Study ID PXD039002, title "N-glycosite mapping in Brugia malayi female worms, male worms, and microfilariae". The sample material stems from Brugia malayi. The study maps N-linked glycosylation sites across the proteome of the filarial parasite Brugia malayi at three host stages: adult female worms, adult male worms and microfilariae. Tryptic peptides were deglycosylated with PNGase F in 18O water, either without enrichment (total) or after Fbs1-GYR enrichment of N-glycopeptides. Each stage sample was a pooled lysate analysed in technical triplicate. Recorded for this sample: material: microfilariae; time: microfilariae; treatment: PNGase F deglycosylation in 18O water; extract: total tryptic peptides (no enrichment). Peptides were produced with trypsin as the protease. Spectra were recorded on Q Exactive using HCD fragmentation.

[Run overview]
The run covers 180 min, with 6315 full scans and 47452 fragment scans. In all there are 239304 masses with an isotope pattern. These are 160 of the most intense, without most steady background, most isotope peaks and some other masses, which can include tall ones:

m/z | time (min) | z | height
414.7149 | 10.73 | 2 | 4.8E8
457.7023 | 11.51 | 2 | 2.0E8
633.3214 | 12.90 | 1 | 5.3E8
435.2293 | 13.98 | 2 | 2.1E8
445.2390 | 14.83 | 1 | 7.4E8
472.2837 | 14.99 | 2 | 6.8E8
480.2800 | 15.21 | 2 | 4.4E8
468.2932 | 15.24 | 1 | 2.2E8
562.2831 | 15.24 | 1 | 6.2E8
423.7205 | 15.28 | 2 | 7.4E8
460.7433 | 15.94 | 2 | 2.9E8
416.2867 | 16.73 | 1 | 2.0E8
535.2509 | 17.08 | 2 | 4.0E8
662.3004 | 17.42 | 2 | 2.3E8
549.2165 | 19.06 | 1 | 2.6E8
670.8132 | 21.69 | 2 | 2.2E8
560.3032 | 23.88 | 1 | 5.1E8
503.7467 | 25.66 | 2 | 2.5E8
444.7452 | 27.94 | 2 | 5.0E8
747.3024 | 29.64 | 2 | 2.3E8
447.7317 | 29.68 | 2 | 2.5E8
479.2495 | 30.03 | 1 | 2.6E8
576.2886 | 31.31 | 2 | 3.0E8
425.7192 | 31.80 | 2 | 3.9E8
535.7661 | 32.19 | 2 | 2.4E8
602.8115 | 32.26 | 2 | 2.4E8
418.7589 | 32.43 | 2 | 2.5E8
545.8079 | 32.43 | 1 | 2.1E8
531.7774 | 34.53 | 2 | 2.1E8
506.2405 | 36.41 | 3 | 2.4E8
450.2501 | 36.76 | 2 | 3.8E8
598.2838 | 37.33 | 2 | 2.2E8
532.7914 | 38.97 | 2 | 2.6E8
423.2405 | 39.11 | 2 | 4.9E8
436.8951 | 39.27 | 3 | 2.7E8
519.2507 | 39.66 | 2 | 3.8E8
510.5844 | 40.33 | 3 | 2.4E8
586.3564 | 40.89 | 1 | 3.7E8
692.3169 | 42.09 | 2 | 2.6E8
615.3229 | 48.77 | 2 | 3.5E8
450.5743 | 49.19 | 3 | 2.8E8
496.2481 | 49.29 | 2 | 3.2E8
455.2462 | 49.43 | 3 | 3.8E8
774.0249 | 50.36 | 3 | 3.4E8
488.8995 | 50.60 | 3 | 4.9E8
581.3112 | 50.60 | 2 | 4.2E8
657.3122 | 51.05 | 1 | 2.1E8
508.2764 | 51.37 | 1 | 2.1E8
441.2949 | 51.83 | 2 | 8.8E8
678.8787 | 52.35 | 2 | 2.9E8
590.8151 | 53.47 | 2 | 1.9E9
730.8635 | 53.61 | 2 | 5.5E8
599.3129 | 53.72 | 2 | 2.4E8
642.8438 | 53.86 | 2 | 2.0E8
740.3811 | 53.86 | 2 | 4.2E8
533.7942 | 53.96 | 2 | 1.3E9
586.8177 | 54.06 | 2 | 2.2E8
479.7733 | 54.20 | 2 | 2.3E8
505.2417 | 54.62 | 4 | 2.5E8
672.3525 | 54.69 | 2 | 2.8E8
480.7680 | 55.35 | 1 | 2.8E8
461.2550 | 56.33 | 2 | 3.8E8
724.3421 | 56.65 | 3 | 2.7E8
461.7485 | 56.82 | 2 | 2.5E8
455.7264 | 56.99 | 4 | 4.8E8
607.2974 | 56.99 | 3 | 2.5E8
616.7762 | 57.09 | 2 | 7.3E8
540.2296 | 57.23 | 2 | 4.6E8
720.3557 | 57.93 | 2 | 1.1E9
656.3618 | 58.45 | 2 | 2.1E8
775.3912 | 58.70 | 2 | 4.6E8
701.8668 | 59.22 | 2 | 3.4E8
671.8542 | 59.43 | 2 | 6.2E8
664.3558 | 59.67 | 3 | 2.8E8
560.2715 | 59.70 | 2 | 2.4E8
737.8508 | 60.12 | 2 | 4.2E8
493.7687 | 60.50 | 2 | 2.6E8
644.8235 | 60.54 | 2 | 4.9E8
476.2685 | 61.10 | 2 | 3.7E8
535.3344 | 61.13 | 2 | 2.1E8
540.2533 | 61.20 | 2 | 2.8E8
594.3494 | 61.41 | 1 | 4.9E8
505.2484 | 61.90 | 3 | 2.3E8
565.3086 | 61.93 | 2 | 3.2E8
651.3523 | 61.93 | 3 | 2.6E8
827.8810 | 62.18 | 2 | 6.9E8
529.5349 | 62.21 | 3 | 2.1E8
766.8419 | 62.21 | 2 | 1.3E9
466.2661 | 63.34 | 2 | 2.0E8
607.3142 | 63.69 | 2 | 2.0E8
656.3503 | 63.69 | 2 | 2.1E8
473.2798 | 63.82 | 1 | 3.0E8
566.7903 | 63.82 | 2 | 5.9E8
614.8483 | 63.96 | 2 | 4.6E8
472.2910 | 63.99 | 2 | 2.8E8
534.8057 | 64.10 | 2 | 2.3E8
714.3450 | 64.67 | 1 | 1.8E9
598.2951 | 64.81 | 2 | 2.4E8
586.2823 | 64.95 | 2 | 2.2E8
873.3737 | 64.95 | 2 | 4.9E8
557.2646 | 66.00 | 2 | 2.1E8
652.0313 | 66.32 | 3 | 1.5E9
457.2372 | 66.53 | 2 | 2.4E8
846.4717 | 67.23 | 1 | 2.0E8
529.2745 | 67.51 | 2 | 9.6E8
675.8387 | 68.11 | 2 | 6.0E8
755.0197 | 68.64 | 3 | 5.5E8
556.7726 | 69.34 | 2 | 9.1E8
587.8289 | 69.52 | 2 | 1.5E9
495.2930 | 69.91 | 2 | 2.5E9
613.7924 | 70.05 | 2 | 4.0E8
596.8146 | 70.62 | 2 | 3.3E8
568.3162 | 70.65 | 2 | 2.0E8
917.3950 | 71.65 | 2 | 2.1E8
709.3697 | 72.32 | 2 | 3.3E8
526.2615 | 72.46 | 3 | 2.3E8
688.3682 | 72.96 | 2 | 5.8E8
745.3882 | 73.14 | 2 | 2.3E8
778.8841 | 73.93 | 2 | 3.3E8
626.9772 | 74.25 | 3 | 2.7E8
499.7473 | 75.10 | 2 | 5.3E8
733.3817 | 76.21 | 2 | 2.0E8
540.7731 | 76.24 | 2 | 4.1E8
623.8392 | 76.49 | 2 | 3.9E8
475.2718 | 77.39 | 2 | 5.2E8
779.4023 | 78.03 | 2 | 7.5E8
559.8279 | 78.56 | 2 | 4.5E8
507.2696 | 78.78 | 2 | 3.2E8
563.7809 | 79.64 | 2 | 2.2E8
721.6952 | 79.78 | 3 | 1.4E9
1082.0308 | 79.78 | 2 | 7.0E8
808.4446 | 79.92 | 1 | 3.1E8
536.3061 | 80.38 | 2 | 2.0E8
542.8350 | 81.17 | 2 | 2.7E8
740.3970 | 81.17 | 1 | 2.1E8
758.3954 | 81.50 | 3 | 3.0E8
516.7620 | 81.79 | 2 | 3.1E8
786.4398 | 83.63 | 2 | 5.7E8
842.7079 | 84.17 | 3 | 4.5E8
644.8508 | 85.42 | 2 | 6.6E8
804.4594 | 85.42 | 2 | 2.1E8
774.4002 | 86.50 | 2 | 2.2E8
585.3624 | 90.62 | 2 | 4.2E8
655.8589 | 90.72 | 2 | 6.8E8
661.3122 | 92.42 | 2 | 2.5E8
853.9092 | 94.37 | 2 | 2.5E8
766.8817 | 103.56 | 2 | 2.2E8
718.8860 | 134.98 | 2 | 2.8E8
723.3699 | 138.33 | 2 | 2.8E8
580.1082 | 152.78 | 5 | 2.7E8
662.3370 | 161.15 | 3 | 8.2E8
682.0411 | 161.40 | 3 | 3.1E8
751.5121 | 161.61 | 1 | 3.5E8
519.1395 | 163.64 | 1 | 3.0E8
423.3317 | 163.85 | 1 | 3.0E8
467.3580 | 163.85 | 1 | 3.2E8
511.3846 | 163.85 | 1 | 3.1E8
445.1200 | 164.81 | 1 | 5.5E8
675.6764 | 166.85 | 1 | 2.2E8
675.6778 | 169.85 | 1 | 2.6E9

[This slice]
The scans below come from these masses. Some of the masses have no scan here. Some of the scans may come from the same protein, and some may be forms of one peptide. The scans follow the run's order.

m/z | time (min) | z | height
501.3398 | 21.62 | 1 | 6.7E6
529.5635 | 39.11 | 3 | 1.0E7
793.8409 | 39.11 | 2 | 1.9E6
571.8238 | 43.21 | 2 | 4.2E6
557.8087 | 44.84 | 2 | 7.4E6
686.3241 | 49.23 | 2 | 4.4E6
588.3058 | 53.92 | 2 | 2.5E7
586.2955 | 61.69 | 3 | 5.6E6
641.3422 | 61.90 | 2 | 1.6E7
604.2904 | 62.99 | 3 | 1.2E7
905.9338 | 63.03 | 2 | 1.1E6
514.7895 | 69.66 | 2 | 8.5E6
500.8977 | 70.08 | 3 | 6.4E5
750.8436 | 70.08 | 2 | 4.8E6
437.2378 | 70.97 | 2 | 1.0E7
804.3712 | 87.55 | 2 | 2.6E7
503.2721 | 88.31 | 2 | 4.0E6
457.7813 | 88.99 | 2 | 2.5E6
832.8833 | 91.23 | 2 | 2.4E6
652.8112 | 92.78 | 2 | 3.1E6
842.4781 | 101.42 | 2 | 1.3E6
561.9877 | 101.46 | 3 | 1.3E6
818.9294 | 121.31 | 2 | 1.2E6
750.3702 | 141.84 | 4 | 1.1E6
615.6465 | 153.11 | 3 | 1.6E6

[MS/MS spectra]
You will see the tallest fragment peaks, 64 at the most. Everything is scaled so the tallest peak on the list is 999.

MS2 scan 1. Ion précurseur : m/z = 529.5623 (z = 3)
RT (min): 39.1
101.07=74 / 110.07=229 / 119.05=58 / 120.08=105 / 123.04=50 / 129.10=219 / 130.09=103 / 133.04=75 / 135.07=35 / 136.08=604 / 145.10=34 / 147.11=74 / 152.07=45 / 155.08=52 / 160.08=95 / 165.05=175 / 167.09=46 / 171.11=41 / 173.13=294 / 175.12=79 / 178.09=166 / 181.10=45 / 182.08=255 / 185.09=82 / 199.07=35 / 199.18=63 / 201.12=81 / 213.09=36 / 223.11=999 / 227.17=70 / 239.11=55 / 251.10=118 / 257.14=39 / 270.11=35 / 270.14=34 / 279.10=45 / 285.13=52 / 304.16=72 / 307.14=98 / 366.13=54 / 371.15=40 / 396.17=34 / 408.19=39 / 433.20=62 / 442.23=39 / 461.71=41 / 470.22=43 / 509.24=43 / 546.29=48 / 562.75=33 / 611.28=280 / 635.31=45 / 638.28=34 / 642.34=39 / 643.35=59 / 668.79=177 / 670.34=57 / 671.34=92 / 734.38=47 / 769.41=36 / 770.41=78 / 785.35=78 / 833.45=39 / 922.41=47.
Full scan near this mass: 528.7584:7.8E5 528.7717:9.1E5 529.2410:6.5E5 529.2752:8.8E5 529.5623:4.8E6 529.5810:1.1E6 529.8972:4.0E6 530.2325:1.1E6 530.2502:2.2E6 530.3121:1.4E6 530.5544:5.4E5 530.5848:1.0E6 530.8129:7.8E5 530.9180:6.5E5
Assigned peaks:
147.11 y1
307.14 y2
408.19 y3
509.24 y4
638.28 y5
785.35 y6
922.41 y7
461.71 y7^2
562.75 y9^2
611.28 y10^2
668.79 y11^2
251.10 b2
366.13 b3
129.10 y1-H2O
130.09 y1-NH3
223.11 a2
185.09 internal-DP-CO
213.09 internal-DP
239.11 internal-TH
257.14 internal-HF-CO
279.10 internal-YD
285.13 internal-HF
110.07 H immonium
120.08 F immonium
133.04 C(cam) immonium
136.08 Y immonium
Hits:
* SYDPTTHFETTC(cam)K, high
Protein: Rab GDP dissociation inhibitor (bma-gdi-1, A0A0H5S9N2)

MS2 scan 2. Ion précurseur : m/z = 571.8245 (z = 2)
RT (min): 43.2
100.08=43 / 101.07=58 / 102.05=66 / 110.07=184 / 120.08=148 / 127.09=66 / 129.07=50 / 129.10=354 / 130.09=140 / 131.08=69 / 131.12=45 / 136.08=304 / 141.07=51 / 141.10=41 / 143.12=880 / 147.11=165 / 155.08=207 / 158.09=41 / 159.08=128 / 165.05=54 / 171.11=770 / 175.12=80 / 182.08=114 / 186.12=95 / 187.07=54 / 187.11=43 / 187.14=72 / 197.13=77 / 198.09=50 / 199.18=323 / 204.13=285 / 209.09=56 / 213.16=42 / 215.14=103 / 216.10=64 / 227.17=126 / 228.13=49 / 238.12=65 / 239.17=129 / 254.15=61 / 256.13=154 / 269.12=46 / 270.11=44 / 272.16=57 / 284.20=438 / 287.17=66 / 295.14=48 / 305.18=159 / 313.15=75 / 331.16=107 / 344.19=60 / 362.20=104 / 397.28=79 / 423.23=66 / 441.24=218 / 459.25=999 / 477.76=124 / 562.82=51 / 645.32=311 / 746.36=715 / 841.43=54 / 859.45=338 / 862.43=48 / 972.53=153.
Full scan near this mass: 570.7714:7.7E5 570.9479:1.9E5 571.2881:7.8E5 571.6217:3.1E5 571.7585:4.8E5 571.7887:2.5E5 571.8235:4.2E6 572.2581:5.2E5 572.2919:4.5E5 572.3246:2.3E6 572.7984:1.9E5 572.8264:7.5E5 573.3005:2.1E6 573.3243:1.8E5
Assigned peaks:
147.11 y1
204.13 y2
305.18 y3
362.20 y4
459.25 y5
645.32 y7
746.36 y8
859.45 y9
972.53 y10
171.11 b2
284.20 b3
397.28 b4
129.10 y1-H2O
130.09 y1-NH3
186.12 y2-H2O
187.11 y2-NH3
287.17 y3-H2O
344.19 y4-H2O
441.24 y5-H2O
841.43 y9-H2O
477.76 y10-H2O^2
143.12 a2
562.82 parent-H2O^2
127.09 internal-PG-CO
131.08 internal-TG-CO
141.07 internal-TG-H2O
155.08 internal-PG
159.08 internal-TG
187.07 internal-GE
187.14 internal-LT-CO
197.13 internal-LT-H2O
198.09 internal-GTG-H2O
199.18 internal-LL-CO
213.16 internal-VL
215.14 internal-LT
216.10 internal-GTG
227.17 internal-LL
238.12 internal-PGT-H2O
254.15 internal-LTG-H2O
256.13 internal-PGT
272.16 internal-LTG
313.15 internal-PGTG
102.05 E immonium
Hits:
* AVLLTGEPGTGK, high
Protein: RuvB-like helicase (Bma-ruvb-2, A0A1I9G102)

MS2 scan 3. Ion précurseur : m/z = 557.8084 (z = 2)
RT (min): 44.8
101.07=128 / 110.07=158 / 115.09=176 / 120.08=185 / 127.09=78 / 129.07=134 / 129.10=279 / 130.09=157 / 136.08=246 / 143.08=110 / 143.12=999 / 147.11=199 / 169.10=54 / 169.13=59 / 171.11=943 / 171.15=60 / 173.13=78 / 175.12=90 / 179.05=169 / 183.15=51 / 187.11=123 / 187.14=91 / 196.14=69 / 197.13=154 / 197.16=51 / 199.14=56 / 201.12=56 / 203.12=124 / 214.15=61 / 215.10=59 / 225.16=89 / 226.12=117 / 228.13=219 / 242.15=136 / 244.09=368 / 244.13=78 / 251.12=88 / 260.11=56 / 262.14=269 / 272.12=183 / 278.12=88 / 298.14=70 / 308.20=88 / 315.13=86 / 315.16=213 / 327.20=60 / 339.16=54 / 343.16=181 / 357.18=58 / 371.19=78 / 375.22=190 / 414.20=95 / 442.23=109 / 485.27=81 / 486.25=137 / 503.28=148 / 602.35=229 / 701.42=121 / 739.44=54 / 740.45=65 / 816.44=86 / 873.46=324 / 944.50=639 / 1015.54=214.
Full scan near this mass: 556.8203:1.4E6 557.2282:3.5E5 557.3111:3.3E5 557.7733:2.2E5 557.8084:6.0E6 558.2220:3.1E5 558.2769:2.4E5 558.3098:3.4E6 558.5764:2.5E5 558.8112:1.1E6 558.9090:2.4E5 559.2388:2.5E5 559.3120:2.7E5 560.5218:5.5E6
Assigned peaks:
147.11 y1
262.14 y2
375.22 y3
503.28 y4
602.35 y5
701.42 y6
816.44 y7
873.46 y8
944.50 y9
1015.54 y10
171.11 b2
242.15 b3
414.20 b5
129.10 y1-H2O
130.09 y1-NH3
244.13 y2-H2O
485.27 y4-H2O
486.25 y4-NH3
143.12 a2
214.15 a3
115.09 internal-AA-CO
129.07 internal-AG
143.08 internal-AA
171.15 internal-VV-CO
187.11 internal-DV-CO
199.14 internal-VV
215.10 internal-DV
228.13 internal-VQ
244.09 internal-AGD
272.12 internal-GDV
315.13 internal-AAGD
327.20 internal-VVQ
343.16 internal-AGDV
357.18 internal-QID
371.19 internal-GDVV
442.23 internal-DVVQ
101.07 Q immonium
Hits:
* VAAGDVVQIDK, high
Protein: RuvB-like helicase (Bma-ruvb-2, A0A1I9G102)

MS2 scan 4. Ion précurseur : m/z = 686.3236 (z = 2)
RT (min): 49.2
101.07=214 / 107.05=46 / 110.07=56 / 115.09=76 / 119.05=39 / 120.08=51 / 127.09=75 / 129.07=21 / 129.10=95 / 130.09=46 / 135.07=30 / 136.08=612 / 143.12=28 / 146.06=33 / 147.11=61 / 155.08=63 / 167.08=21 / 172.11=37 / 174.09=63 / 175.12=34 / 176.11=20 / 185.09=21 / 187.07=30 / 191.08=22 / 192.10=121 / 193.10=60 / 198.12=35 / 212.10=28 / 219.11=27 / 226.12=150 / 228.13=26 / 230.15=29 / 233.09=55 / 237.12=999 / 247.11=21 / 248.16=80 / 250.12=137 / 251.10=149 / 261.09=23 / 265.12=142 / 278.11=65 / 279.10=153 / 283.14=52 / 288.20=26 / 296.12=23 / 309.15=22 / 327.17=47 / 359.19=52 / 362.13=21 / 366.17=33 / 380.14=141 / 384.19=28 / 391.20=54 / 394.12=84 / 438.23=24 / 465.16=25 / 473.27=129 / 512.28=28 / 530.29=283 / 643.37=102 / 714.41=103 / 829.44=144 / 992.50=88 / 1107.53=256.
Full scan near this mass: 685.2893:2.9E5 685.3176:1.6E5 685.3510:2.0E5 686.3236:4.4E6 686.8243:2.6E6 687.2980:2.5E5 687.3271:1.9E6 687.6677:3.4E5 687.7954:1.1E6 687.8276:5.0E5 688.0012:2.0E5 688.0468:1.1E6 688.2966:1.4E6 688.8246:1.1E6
Assigned peaks:
147.11 y1
248.16 y2
473.27 y4
530.29 y5
643.37 y6
714.41 y7
829.44 y8
992.50 y9
1107.53 y10
265.12 b2
380.14 b3
129.10 y1-H2O
130.09 y1-NH3
230.15 y2-H2O
359.19 y3-NH3
512.28 y5-H2O
247.11 b2-H2O
362.13 b3-H2O
237.12 a2
127.09 internal-GP-CO
155.08 internal-GP
187.07 internal-DA
198.12 internal-PQ-CO
226.12 internal-PQ
251.10 internal-YD-CO
279.10 internal-YD
283.14 internal-GPQ
309.15 internal-PQT-H2O
327.17 internal-PQT
384.19 internal-GPQT
394.12 internal-DYD
465.16 internal-DYDA
101.07 Q immonium
136.08 Y immonium
Hits:
* TYDYDALGPQTK, high
Protein: RuvB-like helicase (Bma-ruvb-2, A0A1I9G102)

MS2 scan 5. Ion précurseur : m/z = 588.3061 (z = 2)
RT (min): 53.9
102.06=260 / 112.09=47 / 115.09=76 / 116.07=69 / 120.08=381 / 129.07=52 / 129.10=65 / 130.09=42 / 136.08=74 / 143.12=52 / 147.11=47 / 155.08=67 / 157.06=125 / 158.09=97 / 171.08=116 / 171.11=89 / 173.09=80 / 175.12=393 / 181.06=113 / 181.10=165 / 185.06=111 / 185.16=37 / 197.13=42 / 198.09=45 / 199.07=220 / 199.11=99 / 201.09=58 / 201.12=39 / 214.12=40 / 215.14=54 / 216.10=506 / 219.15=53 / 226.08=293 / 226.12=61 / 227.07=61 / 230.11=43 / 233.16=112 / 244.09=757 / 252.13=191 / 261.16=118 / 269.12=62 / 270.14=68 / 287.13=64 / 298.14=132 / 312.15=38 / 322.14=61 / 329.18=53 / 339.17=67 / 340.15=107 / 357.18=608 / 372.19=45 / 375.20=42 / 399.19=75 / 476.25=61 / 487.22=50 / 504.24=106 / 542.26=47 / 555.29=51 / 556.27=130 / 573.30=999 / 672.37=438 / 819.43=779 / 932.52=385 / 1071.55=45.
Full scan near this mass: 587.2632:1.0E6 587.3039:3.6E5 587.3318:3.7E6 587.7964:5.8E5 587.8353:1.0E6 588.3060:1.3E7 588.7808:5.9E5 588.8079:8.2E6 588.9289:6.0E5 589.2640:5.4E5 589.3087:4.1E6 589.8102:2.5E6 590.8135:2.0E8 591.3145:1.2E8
Assigned peaks:
175.12 y1
375.20 y3
476.25 y4
573.30 y5
672.37 y6
819.43 y7
932.52 y8
244.09 b2
357.18 b3
504.24 b4
158.09 y1-NH3
287.13 y2-NH3
555.29 y5-H2O
556.27 y5-NH3
226.08 b2-H2O
227.07 b2-NH3
339.17 b3-H2O
340.15 b3-NH3
487.22 b4-NH3
216.10 a2
329.18 a3
155.08 internal-TA-H2O
171.11 internal-PT-CO
173.09 internal-TA
181.10 internal-PT-H2O
197.13 internal-VP
199.11 internal-PT
201.09 internal-AE
233.16 internal-LF-CO
252.13 internal-PTA-H2O
261.16 internal-LF
270.14 internal-PTA
399.19 internal-PTAE
102.06 E immonium
112.09 R-NH3 immonium
120.08 F immonium
Hits:
* NELFVPTAER, high
Protein: Rab GDP dissociation inhibitor (bma-gdi-1, A0A0H5S9N2)

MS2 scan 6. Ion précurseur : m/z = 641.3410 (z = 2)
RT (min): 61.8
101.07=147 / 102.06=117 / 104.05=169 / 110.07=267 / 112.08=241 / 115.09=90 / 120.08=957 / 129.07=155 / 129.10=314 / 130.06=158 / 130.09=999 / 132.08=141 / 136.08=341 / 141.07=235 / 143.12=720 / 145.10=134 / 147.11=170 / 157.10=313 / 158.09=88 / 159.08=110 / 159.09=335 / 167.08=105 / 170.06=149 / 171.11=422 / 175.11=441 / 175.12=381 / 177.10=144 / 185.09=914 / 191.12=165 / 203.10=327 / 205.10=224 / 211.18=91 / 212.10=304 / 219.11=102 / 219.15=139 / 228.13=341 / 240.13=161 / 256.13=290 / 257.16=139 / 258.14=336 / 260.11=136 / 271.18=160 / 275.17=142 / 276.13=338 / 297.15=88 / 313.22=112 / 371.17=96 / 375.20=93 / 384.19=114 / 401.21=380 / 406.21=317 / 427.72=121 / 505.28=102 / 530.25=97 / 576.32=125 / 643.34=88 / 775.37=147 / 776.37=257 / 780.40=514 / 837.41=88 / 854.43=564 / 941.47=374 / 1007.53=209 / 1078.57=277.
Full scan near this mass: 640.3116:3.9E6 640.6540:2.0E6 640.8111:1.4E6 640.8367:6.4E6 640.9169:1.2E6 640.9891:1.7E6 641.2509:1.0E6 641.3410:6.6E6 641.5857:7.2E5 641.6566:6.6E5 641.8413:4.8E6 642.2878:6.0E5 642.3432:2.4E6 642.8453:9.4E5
Assigned peaks:
175.12 y1
401.21 y3
530.25 y4
643.34 y5
854.43 y7
427.72 y7^2
941.47 y8
171.11 b2
228.13 b3
158.09 y1-NH3
384.19 y3-NH3
837.41 y7-NH3
143.12 a2
240.13 internal-GLS-H2O
258.14 internal-GLS
102.06 E immonium
Hits:
* GLGLSPNLEPER, fairly high
Protein: RuvB-like helicase (Bma-ruvb-2, A0A1I9G102)

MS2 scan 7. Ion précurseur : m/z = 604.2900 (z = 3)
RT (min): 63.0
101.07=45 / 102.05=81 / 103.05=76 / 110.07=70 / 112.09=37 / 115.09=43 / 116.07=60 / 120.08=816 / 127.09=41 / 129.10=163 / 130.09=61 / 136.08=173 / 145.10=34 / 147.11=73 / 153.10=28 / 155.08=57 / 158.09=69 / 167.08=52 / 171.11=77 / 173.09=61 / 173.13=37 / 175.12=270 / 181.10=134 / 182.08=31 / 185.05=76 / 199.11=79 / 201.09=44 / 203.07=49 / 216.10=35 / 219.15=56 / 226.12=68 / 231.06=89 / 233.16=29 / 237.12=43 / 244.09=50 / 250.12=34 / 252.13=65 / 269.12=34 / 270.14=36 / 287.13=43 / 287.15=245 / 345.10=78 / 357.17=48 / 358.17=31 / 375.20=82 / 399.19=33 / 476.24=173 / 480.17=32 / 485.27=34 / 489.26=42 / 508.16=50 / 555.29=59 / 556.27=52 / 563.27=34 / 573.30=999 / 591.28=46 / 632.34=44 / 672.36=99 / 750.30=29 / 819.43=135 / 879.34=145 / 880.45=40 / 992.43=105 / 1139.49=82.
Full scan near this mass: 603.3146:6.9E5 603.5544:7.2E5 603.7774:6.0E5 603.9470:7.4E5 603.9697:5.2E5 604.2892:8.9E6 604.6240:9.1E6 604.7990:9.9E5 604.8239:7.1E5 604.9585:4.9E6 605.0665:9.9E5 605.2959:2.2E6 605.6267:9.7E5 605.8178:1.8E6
Against scan 5, the neutral mass is about 635.25 Da heavier. Shared peaks include that scan's y1, y3, y4, y5, y6 and y7. Shifted by that mass: scan 5's b2 to 879.34 (b7 here), b3 to 992.43 (b8 here), b4 to 1139.49 (b9 here).
Assigned peaks:
175.12 y1
375.20 y3
476.24 y4
573.30 y5
287.15 y5^2
672.36 y6
819.43 y7
231.06 b2
345.10 b3
508.16 b4
750.30 b6
879.34 b7
992.43 b8
1139.49 b9
158.09 y1-NH3
287.13 y2-NH3
358.17 y3-NH3
555.29 y5-H2O
556.27 y5-NH3
203.07 a2
480.17 a4
145.10 internal-TA-CO
155.08 internal-TA-H2O
171.11 internal-PT-CO
173.09 internal-TA
181.10 internal-PT-H2O
199.11 internal-PT
201.09 internal-AE
216.10 internal-NE-CO
244.09 internal-NE
252.13 internal-PTA-H2O
270.14 internal-PTA
357.17 internal-NEL
399.19 internal-PTAE
485.27 internal-KNEL
102.05 E immonium
112.09 R-NH3 immonium
120.08 F immonium
136.08 Y immonium
Hits:
* DDNYKNELFVPTAER, high
Protein: Rab GDP dissociation inhibitor (bma-gdi-1, A0A0H5S9N2)

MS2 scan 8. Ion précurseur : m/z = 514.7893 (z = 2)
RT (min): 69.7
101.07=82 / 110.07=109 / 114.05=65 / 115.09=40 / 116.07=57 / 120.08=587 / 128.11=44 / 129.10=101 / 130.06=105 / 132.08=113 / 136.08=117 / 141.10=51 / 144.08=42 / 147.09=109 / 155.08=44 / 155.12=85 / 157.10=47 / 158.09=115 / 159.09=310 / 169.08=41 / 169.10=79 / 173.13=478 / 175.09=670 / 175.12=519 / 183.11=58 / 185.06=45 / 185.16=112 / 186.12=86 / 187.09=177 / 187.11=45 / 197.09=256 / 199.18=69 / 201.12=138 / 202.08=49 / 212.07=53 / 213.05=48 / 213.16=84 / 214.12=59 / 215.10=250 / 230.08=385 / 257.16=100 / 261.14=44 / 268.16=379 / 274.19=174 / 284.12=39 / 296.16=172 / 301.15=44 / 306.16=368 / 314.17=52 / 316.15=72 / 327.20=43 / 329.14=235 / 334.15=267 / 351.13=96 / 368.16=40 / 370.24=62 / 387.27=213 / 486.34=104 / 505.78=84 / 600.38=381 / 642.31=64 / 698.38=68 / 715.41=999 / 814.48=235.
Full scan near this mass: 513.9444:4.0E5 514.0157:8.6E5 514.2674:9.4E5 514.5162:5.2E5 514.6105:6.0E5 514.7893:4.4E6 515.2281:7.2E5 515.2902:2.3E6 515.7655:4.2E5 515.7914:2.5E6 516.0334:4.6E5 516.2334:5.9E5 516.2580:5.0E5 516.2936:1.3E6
Assigned peaks:
175.12 y1
274.19 y2
387.27 y3
486.34 y4
600.38 y5
715.41 y6
814.48 y7
114.05 b1
215.10 b2
314.17 b3
642.31 b6
158.09 y1-NH3
257.16 y2-NH3
370.24 y3-NH3
698.38 y6-NH3
197.09 b2-H2O
296.16 b3-H2O
187.11 a2
505.78 parent-H2O^2
316.15 internal-TVD
327.20 internal-NVL
329.14 internal-VDN
Hits:
* (ac)-ATVDNVLVR, high
Protein: RuvB-like helicase (Bma-ruvb-2, A0A1I9G102)

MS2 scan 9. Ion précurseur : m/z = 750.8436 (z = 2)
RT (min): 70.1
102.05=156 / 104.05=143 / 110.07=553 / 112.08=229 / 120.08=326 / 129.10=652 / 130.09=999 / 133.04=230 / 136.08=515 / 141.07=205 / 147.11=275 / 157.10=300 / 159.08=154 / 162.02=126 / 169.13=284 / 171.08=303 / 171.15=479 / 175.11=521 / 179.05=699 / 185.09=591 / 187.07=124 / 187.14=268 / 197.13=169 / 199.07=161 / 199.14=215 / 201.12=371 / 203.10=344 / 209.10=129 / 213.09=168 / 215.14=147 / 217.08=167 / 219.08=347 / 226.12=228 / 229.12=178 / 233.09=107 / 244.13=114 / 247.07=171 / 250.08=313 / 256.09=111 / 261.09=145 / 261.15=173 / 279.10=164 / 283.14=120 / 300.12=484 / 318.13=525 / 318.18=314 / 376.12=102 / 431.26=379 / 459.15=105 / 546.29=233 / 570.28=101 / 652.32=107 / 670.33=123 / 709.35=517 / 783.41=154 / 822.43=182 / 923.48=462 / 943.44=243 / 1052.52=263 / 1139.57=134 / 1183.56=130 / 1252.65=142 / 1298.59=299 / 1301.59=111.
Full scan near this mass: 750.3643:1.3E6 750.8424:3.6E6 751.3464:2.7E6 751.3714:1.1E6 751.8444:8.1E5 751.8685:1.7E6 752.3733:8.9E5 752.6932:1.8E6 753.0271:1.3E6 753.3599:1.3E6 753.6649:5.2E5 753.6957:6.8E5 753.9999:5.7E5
Assigned peaks:
147.11 y1
261.15 y2
318.18 y3
431.26 y4
546.29 y5
709.35 y6
822.43 y7
923.48 y8
1052.52 y9
1183.56 y10
1298.59 y11
203.10 b2
318.13 b3
129.10 y1-H2O
130.09 y1-NH3
244.13 y2-NH3
185.09 b2-H2O
300.12 b3-H2O
175.11 a2
187.14 internal-TI-CO
197.13 internal-TI-H2O
199.07 internal-TD-H2O
201.12 internal-DL-CO
215.14 internal-TI
217.08 internal-TD
219.08 internal-DM-CO
229.12 internal-DL
233.09 internal-ME-CO
247.07 internal-DM
261.09 internal-ME
279.10 internal-YD
376.12 internal-DME
102.05 E immonium
104.05 M immonium
136.08 Y immonium
Hits:
* TTDMETIYDLGNK, fairly high
Protein: RuvB-like helicase (Bma-ruvb-2, A0A1I9G102)

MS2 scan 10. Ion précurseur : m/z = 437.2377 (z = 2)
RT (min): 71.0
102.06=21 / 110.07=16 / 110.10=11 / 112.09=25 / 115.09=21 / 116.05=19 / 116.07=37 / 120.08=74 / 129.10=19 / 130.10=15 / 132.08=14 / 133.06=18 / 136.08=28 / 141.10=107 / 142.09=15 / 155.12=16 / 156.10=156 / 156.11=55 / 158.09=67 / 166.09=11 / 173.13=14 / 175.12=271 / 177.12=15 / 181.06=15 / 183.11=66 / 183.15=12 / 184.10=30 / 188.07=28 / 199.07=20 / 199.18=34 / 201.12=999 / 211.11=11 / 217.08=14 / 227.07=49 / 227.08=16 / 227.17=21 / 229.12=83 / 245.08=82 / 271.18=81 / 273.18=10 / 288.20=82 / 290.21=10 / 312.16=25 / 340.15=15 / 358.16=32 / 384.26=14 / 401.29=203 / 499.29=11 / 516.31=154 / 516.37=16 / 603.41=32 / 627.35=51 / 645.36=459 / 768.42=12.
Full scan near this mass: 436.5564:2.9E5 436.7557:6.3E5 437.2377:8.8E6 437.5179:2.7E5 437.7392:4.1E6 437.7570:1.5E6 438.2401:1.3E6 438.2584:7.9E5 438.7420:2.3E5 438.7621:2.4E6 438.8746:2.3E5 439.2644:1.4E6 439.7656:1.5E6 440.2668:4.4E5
Assigned peaks:
175.12 y1
288.20 y2
401.29 y3
516.31 y4
645.36 y5
229.12 b2
358.16 b3
158.09 y1-NH3
271.18 y2-NH3
384.26 y3-NH3
499.29 y4-NH3
627.35 y5-H2O
211.11 b2-H2O
340.15 b3-H2O
201.12 a2
199.18 internal-IL-CO
217.08 internal-ED-CO
227.07 internal-ED-H2O
227.17 internal-IL
245.08 internal-ED
102.06 E immonium
112.09 R-NH3 immonium
Hits:
* DIEDILR, high
Protein: RuvB-like helicase (Bma-ruvb-2, A0A1I9G102)

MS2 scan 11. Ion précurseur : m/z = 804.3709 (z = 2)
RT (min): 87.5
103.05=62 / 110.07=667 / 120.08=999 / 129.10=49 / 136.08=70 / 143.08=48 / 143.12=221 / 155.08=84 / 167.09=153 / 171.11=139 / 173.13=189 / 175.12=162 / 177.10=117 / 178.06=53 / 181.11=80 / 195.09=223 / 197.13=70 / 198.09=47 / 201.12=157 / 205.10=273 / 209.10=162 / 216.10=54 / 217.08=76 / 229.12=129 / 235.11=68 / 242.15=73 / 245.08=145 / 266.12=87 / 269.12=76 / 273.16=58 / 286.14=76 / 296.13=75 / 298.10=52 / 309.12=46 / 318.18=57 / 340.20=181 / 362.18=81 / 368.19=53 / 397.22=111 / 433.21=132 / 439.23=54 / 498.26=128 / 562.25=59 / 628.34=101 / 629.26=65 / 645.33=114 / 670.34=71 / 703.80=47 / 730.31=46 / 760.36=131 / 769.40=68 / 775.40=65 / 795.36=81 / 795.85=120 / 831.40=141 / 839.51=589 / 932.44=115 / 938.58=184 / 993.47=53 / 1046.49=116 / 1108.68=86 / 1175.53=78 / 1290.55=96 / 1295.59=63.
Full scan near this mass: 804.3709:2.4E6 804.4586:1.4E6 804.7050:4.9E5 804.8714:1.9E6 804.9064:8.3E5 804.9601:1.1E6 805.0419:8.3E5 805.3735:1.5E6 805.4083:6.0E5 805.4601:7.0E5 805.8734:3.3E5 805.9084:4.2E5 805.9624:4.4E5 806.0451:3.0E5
Assigned peaks:
340.20 y3
397.22 y4
498.26 y5
645.33 y6
760.36 y7
831.40 y8
932.44 y9
1046.49 y10
1175.53 y11
1290.55 y12
205.10 b2
318.18 b3
433.21 b4
562.25 b5
730.31 b14-NH3^2
177.10 a2
795.36 parent-H2O^2
795.85 parent-NH3^2
143.12 internal-GL-CO
167.09 internal-GH-CO
171.11 internal-GL
181.11 internal-HA-CO
195.09 internal-GH
198.09 internal-NT-H2O
201.12 internal-LD-CO
209.10 internal-HA
216.10 internal-NT
217.08 internal-DE-CO
229.12 internal-LD
245.08 internal-DE
266.12 internal-GHA
286.14 internal-GLD
296.13 internal-TGH
110.07 H immonium
120.08 F immonium
Hits:
* FGLDENTADFTGHAL, high
Protein: Rab GDP dissociation inhibitor (bma-gdi-1, A0A0H5S9N2)

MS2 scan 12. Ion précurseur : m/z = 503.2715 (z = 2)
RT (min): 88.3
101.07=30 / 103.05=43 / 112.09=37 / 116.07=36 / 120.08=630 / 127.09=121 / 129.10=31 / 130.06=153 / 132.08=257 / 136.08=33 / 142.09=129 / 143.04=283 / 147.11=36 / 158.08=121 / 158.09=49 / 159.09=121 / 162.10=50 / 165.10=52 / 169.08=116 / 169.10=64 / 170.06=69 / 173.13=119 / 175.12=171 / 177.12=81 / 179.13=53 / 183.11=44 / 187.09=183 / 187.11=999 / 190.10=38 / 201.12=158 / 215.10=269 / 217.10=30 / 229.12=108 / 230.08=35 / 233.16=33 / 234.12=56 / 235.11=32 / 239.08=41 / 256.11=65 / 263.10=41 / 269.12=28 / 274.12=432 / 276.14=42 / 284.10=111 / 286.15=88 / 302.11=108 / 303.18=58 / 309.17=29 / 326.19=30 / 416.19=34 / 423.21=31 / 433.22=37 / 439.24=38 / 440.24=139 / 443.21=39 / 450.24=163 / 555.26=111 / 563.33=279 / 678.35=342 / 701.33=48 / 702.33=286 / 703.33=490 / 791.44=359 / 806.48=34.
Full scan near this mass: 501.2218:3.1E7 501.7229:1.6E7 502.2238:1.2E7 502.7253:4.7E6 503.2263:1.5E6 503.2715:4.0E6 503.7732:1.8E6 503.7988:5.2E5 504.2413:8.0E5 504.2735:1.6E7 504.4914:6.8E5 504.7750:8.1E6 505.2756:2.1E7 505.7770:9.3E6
Assigned peaks:
175.12 y1
303.18 y2
450.24 y3
563.33 y4
678.35 y5
791.44 y6
215.10 b2
443.21 b4
158.09 y1-NH3
286.15 y2-NH3
433.22 y3-NH3
187.11 a2
201.12 internal-LD-CO
229.12 internal-LD
276.14 internal-FQ
101.07 Q immonium
112.09 R-NH3 immonium
120.08 F immonium
Hits:
* DVLDIFQR, high
Protein: Rab GDP dissociation inhibitor (bma-gdi-1, A0A0H5S9N2)

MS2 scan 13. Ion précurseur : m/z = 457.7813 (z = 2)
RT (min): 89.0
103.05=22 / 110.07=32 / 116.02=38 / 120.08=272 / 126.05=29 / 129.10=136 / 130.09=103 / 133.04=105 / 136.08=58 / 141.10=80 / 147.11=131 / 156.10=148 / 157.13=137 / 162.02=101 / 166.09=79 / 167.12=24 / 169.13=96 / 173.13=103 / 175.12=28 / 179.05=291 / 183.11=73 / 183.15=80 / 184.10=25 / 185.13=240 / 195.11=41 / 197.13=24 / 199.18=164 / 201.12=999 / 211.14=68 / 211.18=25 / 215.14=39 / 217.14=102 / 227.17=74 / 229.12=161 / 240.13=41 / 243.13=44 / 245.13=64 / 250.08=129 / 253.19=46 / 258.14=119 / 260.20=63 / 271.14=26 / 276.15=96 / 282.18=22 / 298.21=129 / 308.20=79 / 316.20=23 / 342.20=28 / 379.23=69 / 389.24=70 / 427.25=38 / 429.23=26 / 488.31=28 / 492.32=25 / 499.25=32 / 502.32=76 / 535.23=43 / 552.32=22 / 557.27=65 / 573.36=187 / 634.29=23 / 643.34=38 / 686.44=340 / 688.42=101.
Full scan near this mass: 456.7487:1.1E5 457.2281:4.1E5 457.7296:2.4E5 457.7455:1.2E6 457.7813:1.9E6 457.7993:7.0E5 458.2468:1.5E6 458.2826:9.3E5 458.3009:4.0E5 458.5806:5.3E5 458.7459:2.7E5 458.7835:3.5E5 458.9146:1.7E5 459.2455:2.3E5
Assigned peaks:
147.11 y1
276.15 y2
389.24 y3
502.32 y4
573.36 y5
686.44 y6
229.12 b2
342.20 b3
129.10 y1-H2O
130.09 y1-NH3
258.14 y2-H2O
201.12 a2
298.21 internal-IIA
427.25 internal-ALLE
Hits:
* DIIALLEK, high
Protein: BMA-UNC-33 (bma-unc-33, A0A0H5S9M1)

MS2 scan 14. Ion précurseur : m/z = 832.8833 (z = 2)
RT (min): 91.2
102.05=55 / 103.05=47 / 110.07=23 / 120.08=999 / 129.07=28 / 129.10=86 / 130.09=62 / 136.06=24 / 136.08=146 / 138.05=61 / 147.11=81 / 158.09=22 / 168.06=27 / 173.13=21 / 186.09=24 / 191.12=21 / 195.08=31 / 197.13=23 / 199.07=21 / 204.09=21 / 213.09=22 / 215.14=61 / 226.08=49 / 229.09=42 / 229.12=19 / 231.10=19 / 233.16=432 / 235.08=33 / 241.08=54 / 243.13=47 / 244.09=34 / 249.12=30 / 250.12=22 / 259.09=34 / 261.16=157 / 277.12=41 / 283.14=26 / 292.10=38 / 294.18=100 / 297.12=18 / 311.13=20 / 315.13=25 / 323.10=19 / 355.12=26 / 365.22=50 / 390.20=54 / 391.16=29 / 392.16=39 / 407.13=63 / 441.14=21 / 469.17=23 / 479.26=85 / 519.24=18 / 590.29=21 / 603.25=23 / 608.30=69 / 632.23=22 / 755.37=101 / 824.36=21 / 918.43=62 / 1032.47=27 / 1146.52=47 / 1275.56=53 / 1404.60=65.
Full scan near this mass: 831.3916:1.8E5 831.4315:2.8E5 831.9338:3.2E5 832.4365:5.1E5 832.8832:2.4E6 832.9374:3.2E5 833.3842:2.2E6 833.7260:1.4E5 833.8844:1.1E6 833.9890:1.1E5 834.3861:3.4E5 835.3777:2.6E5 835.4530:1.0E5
Assigned peaks:
147.11 y1
294.18 y2
365.22 y3
479.26 y4
608.30 y5
755.37 y6
918.43 y7
1032.47 y8
1146.52 y9
1275.56 y10
1404.60 y11
261.16 b2
390.20 b3
519.24 b4
129.10 y1-H2O
130.09 y1-NH3
590.29 y5-H2O
233.16 a2
824.36 parent-NH3^2
158.09 internal-NA-CO
186.09 internal-NA
215.14 internal-LE-CO
226.08 internal-EN-H2O
229.09 internal-NN
231.10 internal-EE-CO
241.08 internal-EE-H2O
243.13 internal-LE
244.09 internal-EN
249.12 internal-FE-CO
259.09 internal-EE
277.12 internal-FE
283.14 internal-YF-CO
297.12 internal-ENA-H2O
311.13 internal-YF
315.13 internal-ENA
391.16 internal-FEN
392.16 internal-NNY
102.05 E immonium
120.08 F immonium
136.08 Y immonium
Hits:
* FLEENNYFENAFK, high
Protein: Bm13935 (bma-syf-1, A0A0K0IZK5)

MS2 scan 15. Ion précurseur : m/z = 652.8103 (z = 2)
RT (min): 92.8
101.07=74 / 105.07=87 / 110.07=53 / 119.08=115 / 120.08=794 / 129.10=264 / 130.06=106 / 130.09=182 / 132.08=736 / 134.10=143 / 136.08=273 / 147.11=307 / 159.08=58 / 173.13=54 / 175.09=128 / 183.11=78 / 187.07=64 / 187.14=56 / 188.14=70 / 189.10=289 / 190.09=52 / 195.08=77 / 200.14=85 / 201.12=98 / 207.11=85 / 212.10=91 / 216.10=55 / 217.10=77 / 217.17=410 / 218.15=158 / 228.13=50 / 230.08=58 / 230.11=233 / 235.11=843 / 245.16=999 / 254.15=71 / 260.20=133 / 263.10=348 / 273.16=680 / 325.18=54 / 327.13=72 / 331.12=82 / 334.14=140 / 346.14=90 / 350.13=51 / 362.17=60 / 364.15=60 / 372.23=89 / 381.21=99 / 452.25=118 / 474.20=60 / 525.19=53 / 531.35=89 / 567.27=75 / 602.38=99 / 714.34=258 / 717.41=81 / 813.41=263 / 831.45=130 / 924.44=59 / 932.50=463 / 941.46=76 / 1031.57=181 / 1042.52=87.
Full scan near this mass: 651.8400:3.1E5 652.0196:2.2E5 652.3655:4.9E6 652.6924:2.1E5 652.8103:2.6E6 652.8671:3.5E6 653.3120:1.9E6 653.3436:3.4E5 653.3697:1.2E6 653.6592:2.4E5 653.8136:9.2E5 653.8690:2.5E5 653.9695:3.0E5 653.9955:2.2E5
Assigned peaks:
147.11 y1
218.15 y2
381.21 y3
452.25 y4
567.27 y5
714.34 y6
813.41 y7
941.46 y8
1042.52 y9
263.10 b2
364.15 b3
129.10 y1-H2O
130.09 y1-NH3
200.14 y2-H2O
201.12 y2-NH3
924.44 y8-NH3
346.14 b3-H2O
474.20 b4-H2O
235.11 a2
334.14 internal-FDA
350.13 internal-DAY
362.17 internal-VFD
101.07 Q immonium
120.08 F immonium
136.08 Y immonium
Hits:
* DFTQVFDAYAK, high
Protein: Bm13935 (bma-syf-1, A0A0K0IZK5)

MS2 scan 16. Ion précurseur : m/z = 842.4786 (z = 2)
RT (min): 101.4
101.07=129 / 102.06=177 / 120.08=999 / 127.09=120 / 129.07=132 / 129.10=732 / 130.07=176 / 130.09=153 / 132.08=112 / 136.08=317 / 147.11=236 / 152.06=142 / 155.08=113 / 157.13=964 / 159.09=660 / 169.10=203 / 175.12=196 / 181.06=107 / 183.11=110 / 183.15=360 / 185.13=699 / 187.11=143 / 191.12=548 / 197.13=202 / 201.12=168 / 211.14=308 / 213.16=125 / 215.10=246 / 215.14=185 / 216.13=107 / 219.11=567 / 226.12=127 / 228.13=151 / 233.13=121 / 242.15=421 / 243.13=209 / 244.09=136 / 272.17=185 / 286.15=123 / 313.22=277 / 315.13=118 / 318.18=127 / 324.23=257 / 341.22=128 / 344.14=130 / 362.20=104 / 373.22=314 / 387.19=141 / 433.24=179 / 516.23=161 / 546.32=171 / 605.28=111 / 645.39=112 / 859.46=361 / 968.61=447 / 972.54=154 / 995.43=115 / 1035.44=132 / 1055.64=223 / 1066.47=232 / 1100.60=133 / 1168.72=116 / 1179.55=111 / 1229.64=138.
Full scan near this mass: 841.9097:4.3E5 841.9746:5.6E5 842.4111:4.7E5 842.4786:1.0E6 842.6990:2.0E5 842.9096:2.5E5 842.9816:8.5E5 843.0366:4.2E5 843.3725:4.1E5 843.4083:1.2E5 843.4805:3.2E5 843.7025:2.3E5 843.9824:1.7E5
Assigned peaks:
147.11 y1
362.20 y3
433.24 y4
546.32 y5
645.39 y6
968.61 y9
1055.64 y10
1168.72 y11
185.13 b2
516.23 b5
129.10 y1-H2O
130.09 y1-NH3
157.13 a2
324.23 internal-PIL
102.06 E immonium
Hits:
* AIESDLSPILVIATNK, high
Protein: RuvB-like helicase (Bma-ruvb-2, A0A1I9G102)

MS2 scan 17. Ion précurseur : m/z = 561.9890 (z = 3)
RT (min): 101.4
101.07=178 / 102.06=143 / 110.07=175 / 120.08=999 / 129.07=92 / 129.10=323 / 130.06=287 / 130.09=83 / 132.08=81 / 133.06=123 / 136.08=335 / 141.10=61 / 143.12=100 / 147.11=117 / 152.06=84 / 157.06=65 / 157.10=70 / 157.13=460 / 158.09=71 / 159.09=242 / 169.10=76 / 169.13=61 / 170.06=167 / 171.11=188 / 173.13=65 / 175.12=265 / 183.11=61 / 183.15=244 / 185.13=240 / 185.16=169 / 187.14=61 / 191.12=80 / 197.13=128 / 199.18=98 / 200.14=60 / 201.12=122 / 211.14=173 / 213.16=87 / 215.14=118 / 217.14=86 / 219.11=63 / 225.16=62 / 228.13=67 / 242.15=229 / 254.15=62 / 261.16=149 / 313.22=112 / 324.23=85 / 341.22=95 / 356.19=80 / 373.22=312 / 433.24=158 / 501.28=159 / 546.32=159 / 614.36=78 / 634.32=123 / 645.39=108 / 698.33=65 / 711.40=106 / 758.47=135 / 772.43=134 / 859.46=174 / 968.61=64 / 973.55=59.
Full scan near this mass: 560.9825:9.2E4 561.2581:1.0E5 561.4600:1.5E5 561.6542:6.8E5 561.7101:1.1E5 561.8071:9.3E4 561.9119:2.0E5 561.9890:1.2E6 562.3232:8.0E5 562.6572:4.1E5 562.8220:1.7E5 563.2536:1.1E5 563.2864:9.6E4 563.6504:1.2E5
The same neutral mass as scan 16, at another charge and at about the same time. Recurring here: scan 16's b2, y1, y4, y5, y6 and y9.
Assigned peaks:
147.11 y1
261.16 y2
433.24 y4
546.32 y5
645.39 y6
758.47 y7
968.61 y9
185.13 b2
129.10 y1-H2O
130.09 y1-NH3
698.33 b7-H2O
157.13 a2
102.06 E immonium
Hits:
* AIESDLSPILVIATNK, high
Protein: RuvB-like helicase (Bma-ruvb-2, A0A1I9G102)

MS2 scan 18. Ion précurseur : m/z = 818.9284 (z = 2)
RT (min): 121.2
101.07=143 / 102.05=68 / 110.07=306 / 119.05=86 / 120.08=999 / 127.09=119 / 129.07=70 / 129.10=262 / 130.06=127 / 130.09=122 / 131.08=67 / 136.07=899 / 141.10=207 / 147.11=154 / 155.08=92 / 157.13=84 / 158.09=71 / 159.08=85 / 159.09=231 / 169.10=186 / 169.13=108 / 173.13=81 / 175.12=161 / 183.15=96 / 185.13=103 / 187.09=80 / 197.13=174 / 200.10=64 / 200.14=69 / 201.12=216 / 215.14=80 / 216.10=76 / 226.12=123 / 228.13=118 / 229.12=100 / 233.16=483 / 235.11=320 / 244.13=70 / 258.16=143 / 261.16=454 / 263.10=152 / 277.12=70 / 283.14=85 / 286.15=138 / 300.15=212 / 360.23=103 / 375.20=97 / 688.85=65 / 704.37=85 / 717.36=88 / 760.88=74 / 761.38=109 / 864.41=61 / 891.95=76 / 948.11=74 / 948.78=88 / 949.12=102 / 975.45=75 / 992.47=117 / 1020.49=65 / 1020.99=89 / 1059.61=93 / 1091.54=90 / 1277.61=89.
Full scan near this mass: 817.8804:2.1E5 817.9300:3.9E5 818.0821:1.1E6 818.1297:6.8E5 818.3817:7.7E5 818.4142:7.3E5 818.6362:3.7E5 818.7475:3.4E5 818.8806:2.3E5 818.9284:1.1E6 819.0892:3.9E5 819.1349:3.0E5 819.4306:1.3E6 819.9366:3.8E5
Assigned peaks:
147.11 y1
375.20 y3
864.41 y7
992.47 y8
1091.54 y9
1277.61 y10
688.85 y11^2
261.16 b2
360.23 b3
129.10 y1-H2O
130.09 y1-NH3
244.13 y2-NH3
975.45 y8-NH3
233.16 a2
101.07 Q immonium
120.08 F immonium
159.09 W immonium
Hits:
* FLVWVQNFDINNK, high
Protein: Rab GDP dissociation inhibitor (bma-gdi-1, A0A0H5S9N2)

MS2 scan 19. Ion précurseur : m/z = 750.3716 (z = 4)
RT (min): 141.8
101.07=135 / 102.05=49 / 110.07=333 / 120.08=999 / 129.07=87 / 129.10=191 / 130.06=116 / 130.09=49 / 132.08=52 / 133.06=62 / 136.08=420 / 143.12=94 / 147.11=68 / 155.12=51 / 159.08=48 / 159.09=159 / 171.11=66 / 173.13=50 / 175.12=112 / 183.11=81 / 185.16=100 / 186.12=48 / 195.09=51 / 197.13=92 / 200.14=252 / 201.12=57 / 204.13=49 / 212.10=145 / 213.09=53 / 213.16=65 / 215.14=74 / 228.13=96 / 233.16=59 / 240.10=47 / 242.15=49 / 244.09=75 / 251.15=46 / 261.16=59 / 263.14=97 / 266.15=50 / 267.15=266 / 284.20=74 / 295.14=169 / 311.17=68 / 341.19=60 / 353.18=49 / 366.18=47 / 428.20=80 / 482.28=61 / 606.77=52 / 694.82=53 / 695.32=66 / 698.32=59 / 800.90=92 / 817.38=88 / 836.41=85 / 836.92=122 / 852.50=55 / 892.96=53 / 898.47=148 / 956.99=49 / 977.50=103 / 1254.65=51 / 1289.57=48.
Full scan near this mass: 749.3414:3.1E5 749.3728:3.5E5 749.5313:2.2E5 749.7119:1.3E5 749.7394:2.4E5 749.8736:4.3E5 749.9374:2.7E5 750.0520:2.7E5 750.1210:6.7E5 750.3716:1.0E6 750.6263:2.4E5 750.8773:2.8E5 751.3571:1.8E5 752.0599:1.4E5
Assigned peaks:
147.11 y1
204.13 y2
341.19 y3
817.38 y7
1289.57 y11
694.82 y12^2
800.90 y14^2
836.41 y15^2
892.96 y16^2
956.99 y17^2
228.13 b2
129.10 y1-H2O
130.09 y1-NH3
186.12 y2-H2O
200.14 a2
284.20 internal-LAV
101.07 Q immonium
102.05 E immonium
110.07 H immonium
136.08 Y immonium
695.32 y12^2 isotope
836.92 y15^2 isotope
Hits:
* NIDQLDDAAQQLAVLVNDDKPYSEHGK picked at isotope +2, fairly high
Protein: Bm13935 (bma-syf-1, A0A0K0IZK5)

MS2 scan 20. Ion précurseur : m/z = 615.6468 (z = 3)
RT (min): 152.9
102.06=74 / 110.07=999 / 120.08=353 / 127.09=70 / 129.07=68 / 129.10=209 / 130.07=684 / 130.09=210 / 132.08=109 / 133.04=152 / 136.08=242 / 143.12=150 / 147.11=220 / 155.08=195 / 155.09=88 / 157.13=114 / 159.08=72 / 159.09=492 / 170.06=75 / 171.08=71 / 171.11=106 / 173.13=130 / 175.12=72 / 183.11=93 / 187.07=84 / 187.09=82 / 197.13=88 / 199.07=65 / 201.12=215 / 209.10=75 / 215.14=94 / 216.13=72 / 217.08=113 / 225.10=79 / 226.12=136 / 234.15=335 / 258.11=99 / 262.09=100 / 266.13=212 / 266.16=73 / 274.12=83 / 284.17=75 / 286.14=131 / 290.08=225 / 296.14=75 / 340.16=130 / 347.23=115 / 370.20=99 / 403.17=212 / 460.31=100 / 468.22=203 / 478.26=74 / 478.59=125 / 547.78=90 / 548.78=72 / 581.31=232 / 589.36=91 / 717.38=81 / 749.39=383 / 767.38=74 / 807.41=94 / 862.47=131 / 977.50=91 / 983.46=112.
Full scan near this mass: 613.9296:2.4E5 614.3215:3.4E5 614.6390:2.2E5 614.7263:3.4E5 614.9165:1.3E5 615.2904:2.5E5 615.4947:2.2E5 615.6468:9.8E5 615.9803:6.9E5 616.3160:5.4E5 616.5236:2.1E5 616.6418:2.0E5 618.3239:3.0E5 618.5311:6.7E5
Assigned peaks:
147.11 y1
234.15 y2
347.23 y3
460.31 y4
589.36 y5
749.39 y6
862.47 y7
977.50 y8
340.16 b3
468.22 b4
581.31 b5
767.38 b6
983.46 b8
548.78 b9^2
129.10 y1-H2O
130.09 y1-NH3
216.13 y2-H2O
173.13 internal-IS-CO
183.11 internal-IS-H2O
199.07 internal-TD-H2O
201.12 internal-IS
217.08 internal-TD
262.09 internal-C(cam)E-CO
266.13 internal-HQ
274.12 internal-LC(cam)
290.08 internal-C(cam)E
403.17 internal-LC(cam)E
102.06 E immonium
110.07 H immonium
133.04 C(cam) immonium
159.09 W immonium
Hits:
* TTHQLWTDLC(cam)ELISK, high
Protein: Bm13935 (bma-syf-1, A0A0K0IZK5)

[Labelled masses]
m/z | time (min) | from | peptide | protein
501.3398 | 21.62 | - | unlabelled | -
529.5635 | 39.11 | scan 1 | SYDPTTHFETTC(cam)K | bma-gdi-1
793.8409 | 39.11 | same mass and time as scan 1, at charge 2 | SYDPTTHFETTC(cam)K | bma-gdi-1
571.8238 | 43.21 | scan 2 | AVLLTGEPGTGK | Bma-ruvb-2
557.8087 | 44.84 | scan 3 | VAAGDVVQIDK | Bma-ruvb-2
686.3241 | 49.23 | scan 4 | TYDYDALGPQTK | Bma-ruvb-2
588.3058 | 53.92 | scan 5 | NELFVPTAER | bma-gdi-1
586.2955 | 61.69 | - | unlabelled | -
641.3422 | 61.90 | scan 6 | GLGLSPNLEPER | Bma-ruvb-2
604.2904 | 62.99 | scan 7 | DDNYKNELFVPTAER | bma-gdi-1
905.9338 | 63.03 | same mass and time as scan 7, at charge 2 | DDNYKNELFVPTAER | bma-gdi-1
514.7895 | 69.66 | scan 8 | (ac)-ATVDNVLVR | Bma-ruvb-2
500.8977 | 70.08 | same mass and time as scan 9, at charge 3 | TTDMETIYDLGNK | Bma-ruvb-2
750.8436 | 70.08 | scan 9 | TTDMETIYDLGNK | Bma-ruvb-2
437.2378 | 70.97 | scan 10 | DIEDILR | Bma-ruvb-2
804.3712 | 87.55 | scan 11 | FGLDENTADFTGHAL | bma-gdi-1
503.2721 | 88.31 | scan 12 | DVLDIFQR | bma-gdi-1
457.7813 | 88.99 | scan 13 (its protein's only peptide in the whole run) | DIIALLEK | bma-unc-33 (rests on one peptide)
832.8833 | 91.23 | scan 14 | FLEENNYFENAFK | bma-syf-1
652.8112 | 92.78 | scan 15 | DFTQVFDAYAK | bma-syf-1
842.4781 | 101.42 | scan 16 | AIESDLSPILVIATNK | Bma-ruvb-2
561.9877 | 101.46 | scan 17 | AIESDLSPILVIATNK | Bma-ruvb-2
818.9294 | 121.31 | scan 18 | FLVWVQNFDINNK | bma-gdi-1
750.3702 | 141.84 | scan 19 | NIDQLDDAAQQLAVLVNDDKPYSEHGK picked at isotope +2 | bma-syf-1
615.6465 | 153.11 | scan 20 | TTHQLWTDLC(cam)ELISK | bma-syf-1

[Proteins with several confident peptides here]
- Scans 1, 5, 7, 11, 12 and 18: 6 peptides of Rab GDP dissociation inhibitor (bma-gdi-1, A0A0H5S9N2). These scans cover residues 144-156, 176-190, 195-209 and 404-424 of its 444 residues.
- Scans 2, 3, 4, 6, 8, 9, 10, 16 and 17: 8 peptides of RuvB-like helicase (Bma-ruvb-2, A0A1I9G102). These scans cover residues 35-43, 59-70, 101-112, 194-206, 216-226, 241-252, 344-359 and 395-401 of its 482 residues.
- Scans 14, 15, 19 and 20: 4 peptides of Bm13935 (bma-syf-1, A0A0K0IZK5). These scans cover residues 199-240, 301-311 and 539-551 of its 864 residues.